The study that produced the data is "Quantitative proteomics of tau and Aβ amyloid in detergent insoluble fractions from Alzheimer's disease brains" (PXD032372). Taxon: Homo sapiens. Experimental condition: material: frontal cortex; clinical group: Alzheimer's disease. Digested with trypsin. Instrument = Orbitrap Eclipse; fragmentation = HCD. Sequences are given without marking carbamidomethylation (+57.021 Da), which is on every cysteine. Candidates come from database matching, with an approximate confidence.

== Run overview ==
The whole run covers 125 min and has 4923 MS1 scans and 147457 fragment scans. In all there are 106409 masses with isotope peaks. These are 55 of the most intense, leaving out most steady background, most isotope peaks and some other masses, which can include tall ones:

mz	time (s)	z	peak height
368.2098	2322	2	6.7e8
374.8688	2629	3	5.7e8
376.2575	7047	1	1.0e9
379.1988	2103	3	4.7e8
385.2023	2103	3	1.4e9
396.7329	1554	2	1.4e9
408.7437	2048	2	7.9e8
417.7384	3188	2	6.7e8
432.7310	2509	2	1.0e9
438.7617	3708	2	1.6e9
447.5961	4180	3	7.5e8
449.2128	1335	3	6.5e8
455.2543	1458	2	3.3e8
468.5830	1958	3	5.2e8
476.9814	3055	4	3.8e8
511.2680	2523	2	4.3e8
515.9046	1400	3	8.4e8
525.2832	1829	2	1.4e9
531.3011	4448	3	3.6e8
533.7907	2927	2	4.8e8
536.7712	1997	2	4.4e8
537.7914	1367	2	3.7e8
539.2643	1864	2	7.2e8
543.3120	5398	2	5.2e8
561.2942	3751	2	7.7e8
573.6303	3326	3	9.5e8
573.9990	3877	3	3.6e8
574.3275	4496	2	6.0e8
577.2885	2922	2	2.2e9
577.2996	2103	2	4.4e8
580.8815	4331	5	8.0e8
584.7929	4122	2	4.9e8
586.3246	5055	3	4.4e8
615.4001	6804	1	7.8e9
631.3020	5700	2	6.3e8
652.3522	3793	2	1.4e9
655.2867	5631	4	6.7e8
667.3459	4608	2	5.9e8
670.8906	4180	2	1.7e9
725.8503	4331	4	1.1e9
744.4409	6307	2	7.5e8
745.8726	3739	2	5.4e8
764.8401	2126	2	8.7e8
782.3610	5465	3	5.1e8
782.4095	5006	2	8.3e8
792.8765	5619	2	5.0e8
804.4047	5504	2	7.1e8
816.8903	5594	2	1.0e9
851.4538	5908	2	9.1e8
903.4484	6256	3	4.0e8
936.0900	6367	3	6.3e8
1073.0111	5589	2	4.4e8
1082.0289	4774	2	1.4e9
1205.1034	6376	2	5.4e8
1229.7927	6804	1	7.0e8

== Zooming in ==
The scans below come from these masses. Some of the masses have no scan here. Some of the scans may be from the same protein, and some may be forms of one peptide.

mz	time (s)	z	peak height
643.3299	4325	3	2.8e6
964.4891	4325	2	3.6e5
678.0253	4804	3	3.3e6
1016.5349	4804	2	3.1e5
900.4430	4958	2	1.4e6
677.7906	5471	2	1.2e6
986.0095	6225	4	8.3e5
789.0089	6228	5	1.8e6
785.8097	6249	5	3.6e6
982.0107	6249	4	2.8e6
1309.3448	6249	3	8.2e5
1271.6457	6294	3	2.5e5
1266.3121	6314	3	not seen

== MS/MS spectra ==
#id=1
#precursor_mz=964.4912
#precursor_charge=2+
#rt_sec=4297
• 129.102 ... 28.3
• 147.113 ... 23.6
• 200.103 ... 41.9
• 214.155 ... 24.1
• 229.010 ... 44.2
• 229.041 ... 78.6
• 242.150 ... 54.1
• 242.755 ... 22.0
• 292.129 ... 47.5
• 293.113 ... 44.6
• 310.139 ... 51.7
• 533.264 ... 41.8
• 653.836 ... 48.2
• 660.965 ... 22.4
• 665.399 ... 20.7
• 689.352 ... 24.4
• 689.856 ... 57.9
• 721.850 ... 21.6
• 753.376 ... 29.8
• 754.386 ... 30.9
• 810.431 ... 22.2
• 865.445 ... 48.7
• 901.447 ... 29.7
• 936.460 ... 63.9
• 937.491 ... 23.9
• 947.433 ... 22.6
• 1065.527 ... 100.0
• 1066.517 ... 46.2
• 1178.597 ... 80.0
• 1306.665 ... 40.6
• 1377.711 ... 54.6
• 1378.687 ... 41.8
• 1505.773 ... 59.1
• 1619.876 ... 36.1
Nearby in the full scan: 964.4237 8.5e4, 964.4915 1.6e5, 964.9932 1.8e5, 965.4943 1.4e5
Best match: KVHEEEIAELQAQIQY (secure)
Assignments: 310.139 = y2+, 865.445 = b7+, 936.460 = b8+, 1065.527 = b9+, 533.264 = b9++, 1178.597 = b10+, 1306.665 = b11+, 653.836 = b11++, 1377.711 = b12+, 689.352 = b12++, 1505.773 = b13+, 753.376 = b13++, 292.129 = y2-H2O+, 293.113 = y2-NH3+, 200.103 = internal QA, 214.155 = internal LQ-CO, 242.150 = internal LQ

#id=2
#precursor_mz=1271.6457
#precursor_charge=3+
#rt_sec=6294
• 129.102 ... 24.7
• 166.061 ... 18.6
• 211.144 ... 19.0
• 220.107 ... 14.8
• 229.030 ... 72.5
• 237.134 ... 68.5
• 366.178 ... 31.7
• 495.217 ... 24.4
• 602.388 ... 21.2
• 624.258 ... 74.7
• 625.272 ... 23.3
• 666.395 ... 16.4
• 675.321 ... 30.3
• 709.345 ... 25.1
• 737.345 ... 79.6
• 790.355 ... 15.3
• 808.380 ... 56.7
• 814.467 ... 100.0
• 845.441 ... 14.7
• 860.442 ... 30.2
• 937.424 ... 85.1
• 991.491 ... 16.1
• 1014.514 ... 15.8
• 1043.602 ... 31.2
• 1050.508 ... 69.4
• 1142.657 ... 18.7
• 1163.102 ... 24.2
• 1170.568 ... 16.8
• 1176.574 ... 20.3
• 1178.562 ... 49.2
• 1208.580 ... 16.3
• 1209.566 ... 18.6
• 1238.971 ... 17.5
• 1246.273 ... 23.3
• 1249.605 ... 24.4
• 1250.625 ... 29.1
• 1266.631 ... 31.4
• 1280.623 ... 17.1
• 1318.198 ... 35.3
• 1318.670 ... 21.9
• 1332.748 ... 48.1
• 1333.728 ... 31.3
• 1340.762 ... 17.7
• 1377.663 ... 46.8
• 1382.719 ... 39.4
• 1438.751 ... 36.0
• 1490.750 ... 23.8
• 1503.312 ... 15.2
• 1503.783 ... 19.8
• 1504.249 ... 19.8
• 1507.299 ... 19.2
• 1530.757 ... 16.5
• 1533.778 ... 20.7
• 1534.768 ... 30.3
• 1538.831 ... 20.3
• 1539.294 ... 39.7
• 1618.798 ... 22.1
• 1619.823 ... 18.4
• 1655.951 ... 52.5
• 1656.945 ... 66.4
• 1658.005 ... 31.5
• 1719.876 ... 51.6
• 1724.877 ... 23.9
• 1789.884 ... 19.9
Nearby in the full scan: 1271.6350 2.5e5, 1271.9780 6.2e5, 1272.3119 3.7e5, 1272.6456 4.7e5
Best match: VHEEEIAELQAQIQYAQISVEM(ox)DVTKPDLSAALK (secure)
Assignments: 602.388 = y6+, 814.467 = y8+, 1043.602 = y10+, 1533.778 = y14+, 1719.876 = y16+, 860.442 = y16++, 1318.198 = y24++, 1438.751 = y26++, 237.134 = b2+, 366.178 = b3+, 495.217 = b4+, 624.258 = b5+, 737.345 = b6+, 808.380 = b7+, 937.424 = b8+, 1050.508 = b9+, 1178.562 = b10+, 1249.605 = b11+, 1377.663 = b12+, 1490.750 = b13+, 1618.798 = b14+, 129.102 = y1-H2O+, 709.345 = a6+

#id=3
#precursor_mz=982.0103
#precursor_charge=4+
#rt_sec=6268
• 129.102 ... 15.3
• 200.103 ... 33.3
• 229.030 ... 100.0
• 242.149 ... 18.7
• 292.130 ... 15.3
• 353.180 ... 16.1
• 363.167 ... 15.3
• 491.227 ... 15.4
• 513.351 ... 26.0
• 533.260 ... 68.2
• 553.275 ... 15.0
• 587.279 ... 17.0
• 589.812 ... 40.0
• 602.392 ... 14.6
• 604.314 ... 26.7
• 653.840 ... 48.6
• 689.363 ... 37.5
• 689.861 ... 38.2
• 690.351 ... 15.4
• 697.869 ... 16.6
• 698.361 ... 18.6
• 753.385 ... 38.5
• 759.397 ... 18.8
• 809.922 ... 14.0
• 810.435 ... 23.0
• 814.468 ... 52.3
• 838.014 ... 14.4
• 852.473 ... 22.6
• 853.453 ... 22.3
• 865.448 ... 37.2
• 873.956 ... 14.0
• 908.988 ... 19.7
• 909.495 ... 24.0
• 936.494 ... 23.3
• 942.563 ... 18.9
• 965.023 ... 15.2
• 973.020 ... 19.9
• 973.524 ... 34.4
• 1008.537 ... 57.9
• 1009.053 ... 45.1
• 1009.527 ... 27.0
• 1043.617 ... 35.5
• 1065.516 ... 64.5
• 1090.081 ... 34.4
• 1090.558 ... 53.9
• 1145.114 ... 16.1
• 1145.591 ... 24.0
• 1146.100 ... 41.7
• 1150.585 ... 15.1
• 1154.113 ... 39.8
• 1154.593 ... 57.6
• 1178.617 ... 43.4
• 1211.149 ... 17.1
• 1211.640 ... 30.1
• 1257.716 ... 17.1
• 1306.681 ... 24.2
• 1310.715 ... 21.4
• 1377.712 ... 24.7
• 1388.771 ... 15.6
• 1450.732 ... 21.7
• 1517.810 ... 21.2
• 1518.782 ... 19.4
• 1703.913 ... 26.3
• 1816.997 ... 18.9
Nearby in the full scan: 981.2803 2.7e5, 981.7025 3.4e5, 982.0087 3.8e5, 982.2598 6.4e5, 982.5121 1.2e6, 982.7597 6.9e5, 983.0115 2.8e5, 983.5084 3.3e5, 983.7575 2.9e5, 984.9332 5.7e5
Compared with scan 1, this peptide measures about 1997.04 Da heavier. Recurring here: scan 1's b9+, b9++, b10+, b11+, b11++, b12+, b12++ and b13++.
Best match: KVHEEEIAELQAQIQYAQISVEMDVTKPDLSAALK (secure)
Assignments: 602.392 = y6+, 814.468 = y8+, 942.563 = y9+, 1043.617 = y10+, 1257.716 = y12+, 1388.771 = y13+, 1517.810 = y14+, 759.397 = y14++, 1703.913 = y16+, 1816.997 = y17+, 908.988 = y17++, 973.020 = y18++, 1008.537 = y19++, 1090.081 = y20++, 1154.113 = y21++, 865.448 = b7+, 936.494 = b8+, 1065.516 = b9+, 533.260 = b9++, 1178.617 = b10+, 589.812 = b10++, 1306.681 = b11+, 653.840 = b11++, 1377.712 = b12+, 689.363 = b12++, 753.385 = b13++, 809.922 = b14++, 873.956 = b15++, 129.102 = y1-H2O+, 1145.114 = y21-H2O++, 1145.591 = y21-NH3++, 1146.100 = b20-H2O++, 200.103 = internal QA, 292.130 = internal QY, 363.167 = internal QYA, 491.227 = internal QYAQ, 689.861 = b12++ M+1, 909.495 = y17++ M+1, 973.524 = y18++ M+1

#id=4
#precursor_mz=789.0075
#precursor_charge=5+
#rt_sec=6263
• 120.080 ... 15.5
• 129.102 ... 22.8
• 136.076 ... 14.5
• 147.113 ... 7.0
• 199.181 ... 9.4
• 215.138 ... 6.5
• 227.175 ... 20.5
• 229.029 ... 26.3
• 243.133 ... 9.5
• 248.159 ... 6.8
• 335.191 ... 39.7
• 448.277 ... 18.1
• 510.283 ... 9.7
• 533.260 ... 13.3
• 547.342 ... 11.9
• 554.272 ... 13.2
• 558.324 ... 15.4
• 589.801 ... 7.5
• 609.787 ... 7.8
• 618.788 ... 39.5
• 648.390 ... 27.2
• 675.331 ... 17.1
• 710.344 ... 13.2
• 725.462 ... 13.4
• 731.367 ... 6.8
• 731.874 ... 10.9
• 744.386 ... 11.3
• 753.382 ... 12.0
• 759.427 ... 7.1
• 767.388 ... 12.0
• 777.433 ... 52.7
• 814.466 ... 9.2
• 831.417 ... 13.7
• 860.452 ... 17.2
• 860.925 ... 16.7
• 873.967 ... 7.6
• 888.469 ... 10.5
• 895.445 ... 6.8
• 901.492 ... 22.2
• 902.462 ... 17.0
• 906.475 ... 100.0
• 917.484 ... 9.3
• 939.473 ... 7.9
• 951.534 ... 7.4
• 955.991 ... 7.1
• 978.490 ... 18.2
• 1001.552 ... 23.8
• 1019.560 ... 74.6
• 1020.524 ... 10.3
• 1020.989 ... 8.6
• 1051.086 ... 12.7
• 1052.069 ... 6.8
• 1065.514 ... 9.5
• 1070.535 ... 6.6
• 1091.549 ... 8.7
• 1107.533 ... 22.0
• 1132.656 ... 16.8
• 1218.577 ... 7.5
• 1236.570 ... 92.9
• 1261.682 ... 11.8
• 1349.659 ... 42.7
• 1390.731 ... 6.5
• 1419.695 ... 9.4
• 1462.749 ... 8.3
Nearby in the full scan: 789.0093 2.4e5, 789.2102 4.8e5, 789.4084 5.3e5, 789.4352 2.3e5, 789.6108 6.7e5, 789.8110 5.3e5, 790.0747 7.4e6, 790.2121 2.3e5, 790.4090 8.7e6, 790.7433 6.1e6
Against scan 3, this peptide measures about 15.99 Da heavier. Shared peaks include that scan's b9+, b9++, b10++, b13++, b15++ and y8+. Shifted by that mass, divided by the ion's charge: scan 3's y14++ to 767.388.
Best match: KVHEEEIAELQAQIQYAQISVEM(ox)DVTKPDLSAALK (probable)
Assignments: 147.113 = y1+, 814.466 = y8+, 767.388 = y14++, 860.452 = y16++, 1065.514 = b9+, 533.260 = b9++, 589.801 = b10++, 753.382 = b13++, 873.967 = b15++, 895.445 = b23+++, 129.102 = y1-H2O+, 744.386 = b13-H2O++, 136.076 = Imm-Y

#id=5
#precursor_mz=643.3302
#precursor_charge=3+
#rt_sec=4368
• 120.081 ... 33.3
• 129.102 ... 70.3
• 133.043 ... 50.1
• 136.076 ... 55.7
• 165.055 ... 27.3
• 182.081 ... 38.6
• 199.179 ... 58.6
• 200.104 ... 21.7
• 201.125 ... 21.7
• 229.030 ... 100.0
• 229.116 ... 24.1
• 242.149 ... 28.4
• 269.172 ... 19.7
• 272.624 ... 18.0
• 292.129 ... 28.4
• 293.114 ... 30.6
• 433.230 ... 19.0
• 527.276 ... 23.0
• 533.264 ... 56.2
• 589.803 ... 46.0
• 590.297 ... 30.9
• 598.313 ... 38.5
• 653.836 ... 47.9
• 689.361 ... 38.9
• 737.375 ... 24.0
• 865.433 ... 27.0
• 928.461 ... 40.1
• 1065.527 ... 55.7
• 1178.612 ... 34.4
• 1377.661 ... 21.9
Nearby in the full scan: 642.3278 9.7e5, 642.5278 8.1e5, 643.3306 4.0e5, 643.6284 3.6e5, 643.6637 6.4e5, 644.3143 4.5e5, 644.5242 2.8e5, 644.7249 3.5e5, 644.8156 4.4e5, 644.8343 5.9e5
Same neutral mass as scan 1, in a different charge state. The peaks in common include that scan's b7+, b9+, b9++, b10+, b11++ and b12++.
Best match: KVHEEEIAELQAQIQY (probable)
Assignments: 182.081 = y1+, 865.433 = b7+, 433.230 = b7++, 1065.527 = b9+, 533.264 = b9++, 1178.612 = b10+, 589.803 = b10++, 653.836 = b11++, 689.361 = b12++, 292.129 = y2-H2O+, 293.114 = y2-NH3+, 136.076 = Imm-Y

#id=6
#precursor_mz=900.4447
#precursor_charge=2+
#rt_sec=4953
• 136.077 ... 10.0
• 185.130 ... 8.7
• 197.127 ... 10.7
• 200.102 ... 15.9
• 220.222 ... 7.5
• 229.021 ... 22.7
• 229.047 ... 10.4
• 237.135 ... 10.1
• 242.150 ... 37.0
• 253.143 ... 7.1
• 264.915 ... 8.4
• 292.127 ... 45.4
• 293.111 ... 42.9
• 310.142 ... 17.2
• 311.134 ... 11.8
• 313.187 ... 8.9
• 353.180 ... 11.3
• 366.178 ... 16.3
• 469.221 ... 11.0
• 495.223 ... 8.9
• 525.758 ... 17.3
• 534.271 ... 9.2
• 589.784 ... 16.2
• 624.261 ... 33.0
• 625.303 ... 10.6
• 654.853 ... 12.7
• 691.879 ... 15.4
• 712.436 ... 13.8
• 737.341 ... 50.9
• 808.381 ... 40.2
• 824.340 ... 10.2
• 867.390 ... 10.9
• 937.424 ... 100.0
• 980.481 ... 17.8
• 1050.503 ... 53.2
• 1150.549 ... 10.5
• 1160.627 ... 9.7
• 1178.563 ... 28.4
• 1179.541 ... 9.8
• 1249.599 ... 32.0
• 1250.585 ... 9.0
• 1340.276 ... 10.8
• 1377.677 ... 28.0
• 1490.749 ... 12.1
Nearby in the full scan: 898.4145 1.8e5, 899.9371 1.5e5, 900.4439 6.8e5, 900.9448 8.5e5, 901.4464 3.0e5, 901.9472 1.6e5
Against scan 1, this peptide measures about 128.09 Da lighter. Recurring here: that scan's y2+. Moved by the same mass, divided by the ion's charge: that scan's b7+ to 737.341 (b6+ here), b8+ to 808.381 (b7+ here), b9+ to 937.424 (b8+ here), b9++ to 469.221 (b8++ here), b10+ to 1050.503 (b9+ here).
Best match: VHEEEIAELQAQIQY (secure)
Assignments: 310.142 = y2+, 237.135 = b2+, 366.178 = b3+, 495.223 = b4+, 624.261 = b5+, 737.341 = b6+, 808.381 = b7+, 937.424 = b8+, 469.221 = b8++, 1050.503 = b9+, 525.758 = b9++, 1178.563 = b10+, 589.784 = b10++, 1249.599 = b11+, 625.303 = b11++, 1377.677 = b12+, 1490.749 = b13+, 292.127 = y2-H2O+, 293.111 = y2-NH3+, 200.102 = internal QA, 242.150 = internal LQ, 313.187 = internal LQA, 136.077 = Imm-Y

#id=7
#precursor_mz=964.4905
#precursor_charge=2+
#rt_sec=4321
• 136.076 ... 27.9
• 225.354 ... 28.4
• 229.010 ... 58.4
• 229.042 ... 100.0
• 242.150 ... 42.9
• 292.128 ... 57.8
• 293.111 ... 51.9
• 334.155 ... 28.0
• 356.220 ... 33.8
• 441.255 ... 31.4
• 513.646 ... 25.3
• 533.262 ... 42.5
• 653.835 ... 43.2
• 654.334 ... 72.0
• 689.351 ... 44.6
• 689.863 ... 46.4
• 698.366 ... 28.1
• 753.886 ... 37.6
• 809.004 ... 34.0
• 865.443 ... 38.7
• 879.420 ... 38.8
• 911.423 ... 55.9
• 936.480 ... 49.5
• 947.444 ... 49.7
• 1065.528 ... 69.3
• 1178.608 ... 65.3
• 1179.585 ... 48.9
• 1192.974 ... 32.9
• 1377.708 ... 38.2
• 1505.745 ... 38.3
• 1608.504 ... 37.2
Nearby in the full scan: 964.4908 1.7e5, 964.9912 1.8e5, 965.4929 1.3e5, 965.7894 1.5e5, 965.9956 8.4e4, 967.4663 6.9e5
Same precursor as scan 1 and at about the same time. Shared peaks include scan 1's b8+, b9+, b9++, b10+, b11++, b12+, b12++ and b13+.
Best match: KVHEEEIAELQAQIQY (probable)
Assignments: 865.443 = b7+, 936.480 = b8+, 1065.528 = b9+, 533.262 = b9++, 1178.608 = b10+, 653.835 = b11++, 1377.708 = b12+, 689.351 = b12++, 1505.745 = b13+, 292.128 = y2-H2O+, 293.111 = y2-NH3+, 136.076 = Imm-Y

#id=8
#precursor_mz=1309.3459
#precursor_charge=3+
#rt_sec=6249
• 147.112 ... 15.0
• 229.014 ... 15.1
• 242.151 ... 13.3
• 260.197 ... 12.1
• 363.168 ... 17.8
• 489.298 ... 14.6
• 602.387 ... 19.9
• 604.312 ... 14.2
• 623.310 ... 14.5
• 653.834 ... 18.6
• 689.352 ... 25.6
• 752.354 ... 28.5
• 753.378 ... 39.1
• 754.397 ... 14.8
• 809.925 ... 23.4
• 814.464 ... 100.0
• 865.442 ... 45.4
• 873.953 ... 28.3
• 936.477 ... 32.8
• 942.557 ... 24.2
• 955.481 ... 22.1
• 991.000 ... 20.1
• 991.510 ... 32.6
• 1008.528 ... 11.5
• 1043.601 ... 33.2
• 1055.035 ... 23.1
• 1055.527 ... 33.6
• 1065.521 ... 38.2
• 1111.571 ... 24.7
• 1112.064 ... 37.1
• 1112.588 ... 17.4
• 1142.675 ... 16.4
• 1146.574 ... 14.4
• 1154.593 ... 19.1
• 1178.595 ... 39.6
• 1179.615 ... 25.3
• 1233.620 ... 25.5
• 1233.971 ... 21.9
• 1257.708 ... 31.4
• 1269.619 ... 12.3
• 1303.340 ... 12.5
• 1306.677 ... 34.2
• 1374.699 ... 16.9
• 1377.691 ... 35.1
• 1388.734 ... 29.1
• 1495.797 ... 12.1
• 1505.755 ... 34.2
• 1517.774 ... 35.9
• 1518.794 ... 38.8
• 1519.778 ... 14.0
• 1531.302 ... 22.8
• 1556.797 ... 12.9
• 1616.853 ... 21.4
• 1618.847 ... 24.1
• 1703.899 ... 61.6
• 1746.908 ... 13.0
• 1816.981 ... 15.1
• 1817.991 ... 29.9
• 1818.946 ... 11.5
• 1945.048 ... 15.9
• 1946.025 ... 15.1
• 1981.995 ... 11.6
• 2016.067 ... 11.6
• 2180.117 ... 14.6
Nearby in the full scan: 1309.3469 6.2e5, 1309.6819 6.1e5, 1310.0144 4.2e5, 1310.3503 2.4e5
Best match: KVHEEEIAELQAQIQYAQISVEMDVTKPDLSAALK picked at isotope +1 (probable)
Assignments: 147.112 = y1+, 260.197 = y2+, 489.298 = y5+, 602.387 = y6+, 814.464 = y8+, 942.557 = y9+, 1043.601 = y10+, 1142.675 = y11+, 1257.708 = y12+, 1388.734 = y13+, 1517.774 = y14+, 1616.853 = y15+, 1703.899 = y16+, 1816.981 = y17+, 1945.048 = y18+, 2016.067 = y19+, 1008.528 = y19++, 623.310 = b5+, 752.354 = b6+, 865.442 = b7+, 936.477 = b8+, 1065.521 = b9+, 1178.595 = b10+, 1306.677 = b11+, 653.834 = b11++, 1377.691 = b12+, 689.352 = b12++, 1505.755 = b13+, 753.378 = b13++, 1618.847 = b14+, 809.925 = b14++, 1746.908 = b15+, 873.953 = b15++, 955.481 = b16++, 991.000 = b17++, 1055.035 = b18++, 1111.571 = b19++, 1146.574 = b20-NH3++, 1303.340 = parent-NH3+++, 242.151 = internal LQ, 363.168 = internal QYA, 991.510 = b17++ M+1, 1112.064 = b19++ M+1, 1817.991 = y17+ M+1

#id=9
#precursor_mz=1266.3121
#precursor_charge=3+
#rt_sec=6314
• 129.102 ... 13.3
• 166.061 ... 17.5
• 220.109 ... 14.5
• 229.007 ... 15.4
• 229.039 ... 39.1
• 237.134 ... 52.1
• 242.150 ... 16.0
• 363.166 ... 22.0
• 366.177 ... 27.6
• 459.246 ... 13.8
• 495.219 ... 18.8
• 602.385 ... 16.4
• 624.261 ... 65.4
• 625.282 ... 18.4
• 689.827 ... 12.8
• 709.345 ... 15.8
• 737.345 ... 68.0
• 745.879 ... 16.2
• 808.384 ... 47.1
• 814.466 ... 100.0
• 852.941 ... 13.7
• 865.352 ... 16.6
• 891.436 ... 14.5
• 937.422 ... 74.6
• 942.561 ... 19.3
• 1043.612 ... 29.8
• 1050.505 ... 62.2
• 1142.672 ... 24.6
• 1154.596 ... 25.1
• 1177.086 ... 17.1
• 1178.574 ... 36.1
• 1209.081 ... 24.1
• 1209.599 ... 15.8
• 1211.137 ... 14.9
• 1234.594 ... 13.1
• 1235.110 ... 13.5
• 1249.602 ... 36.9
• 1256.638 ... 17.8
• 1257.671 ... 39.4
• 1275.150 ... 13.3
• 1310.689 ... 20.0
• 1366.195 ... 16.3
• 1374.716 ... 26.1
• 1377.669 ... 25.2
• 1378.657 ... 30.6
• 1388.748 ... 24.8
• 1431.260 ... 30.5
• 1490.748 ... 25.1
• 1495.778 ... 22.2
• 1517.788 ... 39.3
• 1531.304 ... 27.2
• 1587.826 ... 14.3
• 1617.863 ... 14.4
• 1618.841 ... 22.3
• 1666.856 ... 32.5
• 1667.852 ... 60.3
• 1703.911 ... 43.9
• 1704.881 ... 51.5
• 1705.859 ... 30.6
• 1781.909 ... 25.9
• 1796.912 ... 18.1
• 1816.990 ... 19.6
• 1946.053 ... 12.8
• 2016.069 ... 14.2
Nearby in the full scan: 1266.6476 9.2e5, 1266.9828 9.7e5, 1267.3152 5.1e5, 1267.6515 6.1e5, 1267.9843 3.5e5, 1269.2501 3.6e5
Relative to scan 2, this peptide measures about 16.00 Da lighter. The peaks in common include scan 2's b9+, b10+, b11+, b12+, b13+, y6+, y8+ and y10+. Moved by the same mass: scan 2's y14+ to 1517.788, y16+ to 1703.911.
Best match: VHEEEIAELQAQIQYAQISVEMDVTKPDLSAALK (secure)
Assignments: 602.385 = y6+, 814.466 = y8+, 942.561 = y9+, 1043.612 = y10+, 1142.672 = y11+, 1388.748 = y13+, 1517.788 = y14+, 1703.911 = y16+, 1816.990 = y17+, 2016.069 = y19+, 237.134 = b2+, 366.177 = b3+, 495.219 = b4+, 624.261 = b5+, 737.345 = b6+, 808.384 = b7+, 937.422 = b8+, 1050.505 = b9+, 1178.574 = b10+, 1249.602 = b11+, 1377.669 = b12+, 1490.748 = b13+, 745.879 = b13++, 891.436 = b15++, 129.102 = y1-H2O+, 242.150 = internal LQ, 363.166 = internal QYA

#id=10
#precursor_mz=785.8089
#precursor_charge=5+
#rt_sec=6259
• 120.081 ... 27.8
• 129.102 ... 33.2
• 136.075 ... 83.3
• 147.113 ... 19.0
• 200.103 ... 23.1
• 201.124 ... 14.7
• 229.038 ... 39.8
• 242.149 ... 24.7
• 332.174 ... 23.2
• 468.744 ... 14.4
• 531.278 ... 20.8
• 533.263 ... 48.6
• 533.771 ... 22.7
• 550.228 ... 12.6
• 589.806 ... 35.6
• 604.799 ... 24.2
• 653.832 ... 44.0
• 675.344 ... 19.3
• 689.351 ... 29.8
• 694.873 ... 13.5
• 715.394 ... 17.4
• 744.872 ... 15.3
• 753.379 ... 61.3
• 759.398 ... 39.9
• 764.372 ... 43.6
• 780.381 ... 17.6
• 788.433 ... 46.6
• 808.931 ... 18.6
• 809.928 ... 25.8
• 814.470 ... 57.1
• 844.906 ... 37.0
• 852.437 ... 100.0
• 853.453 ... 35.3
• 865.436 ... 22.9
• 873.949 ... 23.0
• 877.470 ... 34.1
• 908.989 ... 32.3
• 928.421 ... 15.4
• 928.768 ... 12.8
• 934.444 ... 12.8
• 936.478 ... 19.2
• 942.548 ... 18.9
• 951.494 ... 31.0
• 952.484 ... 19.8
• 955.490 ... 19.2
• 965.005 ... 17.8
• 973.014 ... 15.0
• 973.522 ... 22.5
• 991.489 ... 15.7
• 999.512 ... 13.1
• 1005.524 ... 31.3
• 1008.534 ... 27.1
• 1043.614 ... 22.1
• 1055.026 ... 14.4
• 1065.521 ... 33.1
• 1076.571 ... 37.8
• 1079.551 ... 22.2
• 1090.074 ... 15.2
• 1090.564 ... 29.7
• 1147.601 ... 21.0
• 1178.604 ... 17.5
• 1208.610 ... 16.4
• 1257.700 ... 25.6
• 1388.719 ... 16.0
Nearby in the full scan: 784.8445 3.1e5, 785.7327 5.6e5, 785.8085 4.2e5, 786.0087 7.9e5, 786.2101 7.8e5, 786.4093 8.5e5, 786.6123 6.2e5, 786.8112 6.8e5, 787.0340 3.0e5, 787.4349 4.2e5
The same neutral mass as scan 3, at another charge and at about the same time. Shared peaks include that scan's y9+, y10+, y12+, y14++, y17++, y18++, y19++ and y20++.
Best match: KVHEEEIAELQAQIQYAQISVEMDVTKPDLSAALK (secure)
Assignments: 147.113 = y1+, 814.470 = y8+, 942.548 = y9+, 1043.614 = y10+, 1257.700 = y12+, 1388.719 = y13+, 694.873 = y13++, 759.398 = y14++, 808.931 = y15++, 852.437 = y16++, 908.989 = y17++, 973.014 = y18++, 1008.534 = y19++, 1090.074 = y20++, 865.436 = b7+, 936.478 = b8+, 468.744 = b8++, 1065.521 = b9+, 533.263 = b9++, 1178.604 = b10+, 589.806 = b10++, 653.832 = b11++, 689.351 = b12++, 753.379 = b13++, 809.928 = b14++, 873.949 = b15++, 955.490 = b16++, 1055.026 = b18++, 129.102 = y1-H2O+, 744.872 = b13-NH3++, 200.103 = internal QA, 201.124 = internal IS, 242.149 = internal LQ, 136.075 = Imm-Y, 973.522 = y18++ M+1

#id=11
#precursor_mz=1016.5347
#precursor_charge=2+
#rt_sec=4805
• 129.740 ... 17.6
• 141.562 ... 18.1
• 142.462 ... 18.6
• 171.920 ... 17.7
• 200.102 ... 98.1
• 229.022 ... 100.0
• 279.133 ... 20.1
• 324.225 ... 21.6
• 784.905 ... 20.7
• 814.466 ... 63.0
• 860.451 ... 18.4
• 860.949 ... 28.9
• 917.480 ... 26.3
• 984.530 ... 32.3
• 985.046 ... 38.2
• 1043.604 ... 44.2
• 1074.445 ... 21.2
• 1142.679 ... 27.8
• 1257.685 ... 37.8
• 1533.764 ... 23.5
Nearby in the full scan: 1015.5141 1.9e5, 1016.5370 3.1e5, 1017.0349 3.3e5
Compared with scan 2, this peptide measures about 1780.86 Da lighter. Shared peaks include scan 2's y8+, y10+, y14+ and y16++.
Best match: AQISVEM(ox)DVTKPDLSAALK (probable)
Assignments: 814.466 = y8+, 1043.604 = y10+, 1142.679 = y11+, 1257.685 = y12+, 1533.764 = y14+, 860.451 = y16++, 200.102 = b2+, 984.530 = parent-CH4SO++, 860.949 = y16++ M+1

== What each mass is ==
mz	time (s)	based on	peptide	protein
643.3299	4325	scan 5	KVHEEEIAELQAQIQY	NEFL
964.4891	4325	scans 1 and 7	KVHEEEIAELQAQIQY	NEFL
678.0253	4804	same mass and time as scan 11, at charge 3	AQISVEM(ox)DVTKPDLSAALK	NEFL
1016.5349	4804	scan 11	AQISVEM(ox)DVTKPDLSAALK	NEFL
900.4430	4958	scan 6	VHEEEIAELQAQIQY	NEFL
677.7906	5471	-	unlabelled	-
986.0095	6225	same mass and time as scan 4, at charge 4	KVHEEEIAELQAQIQYAQISVEM(ox)DVTKPDLSAALK	NEFL
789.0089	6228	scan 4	KVHEEEIAELQAQIQYAQISVEM(ox)DVTKPDLSAALK	NEFL
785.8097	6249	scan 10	KVHEEEIAELQAQIQYAQISVEMDVTKPDLSAALK	NEFL
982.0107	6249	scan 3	KVHEEEIAELQAQIQYAQISVEMDVTKPDLSAALK	NEFL
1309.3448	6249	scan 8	KVHEEEIAELQAQIQYAQISVEMDVTKPDLSAALK picked at isotope +1	NEFL
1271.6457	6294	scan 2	VHEEEIAELQAQIQYAQISVEM(ox)DVTKPDLSAALK	NEFL
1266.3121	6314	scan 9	VHEEEIAELQAQIQYAQISVEMDVTKPDLSAALK	NEFL

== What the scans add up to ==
- Scans 1, 2, 3, 4, 5, 6, 7, 8, 9, 10 and 11: 5 peptides of Neurofilament light polypeptide (NEFL, P07196). These scans cover residues 225-259 of its 543 residues.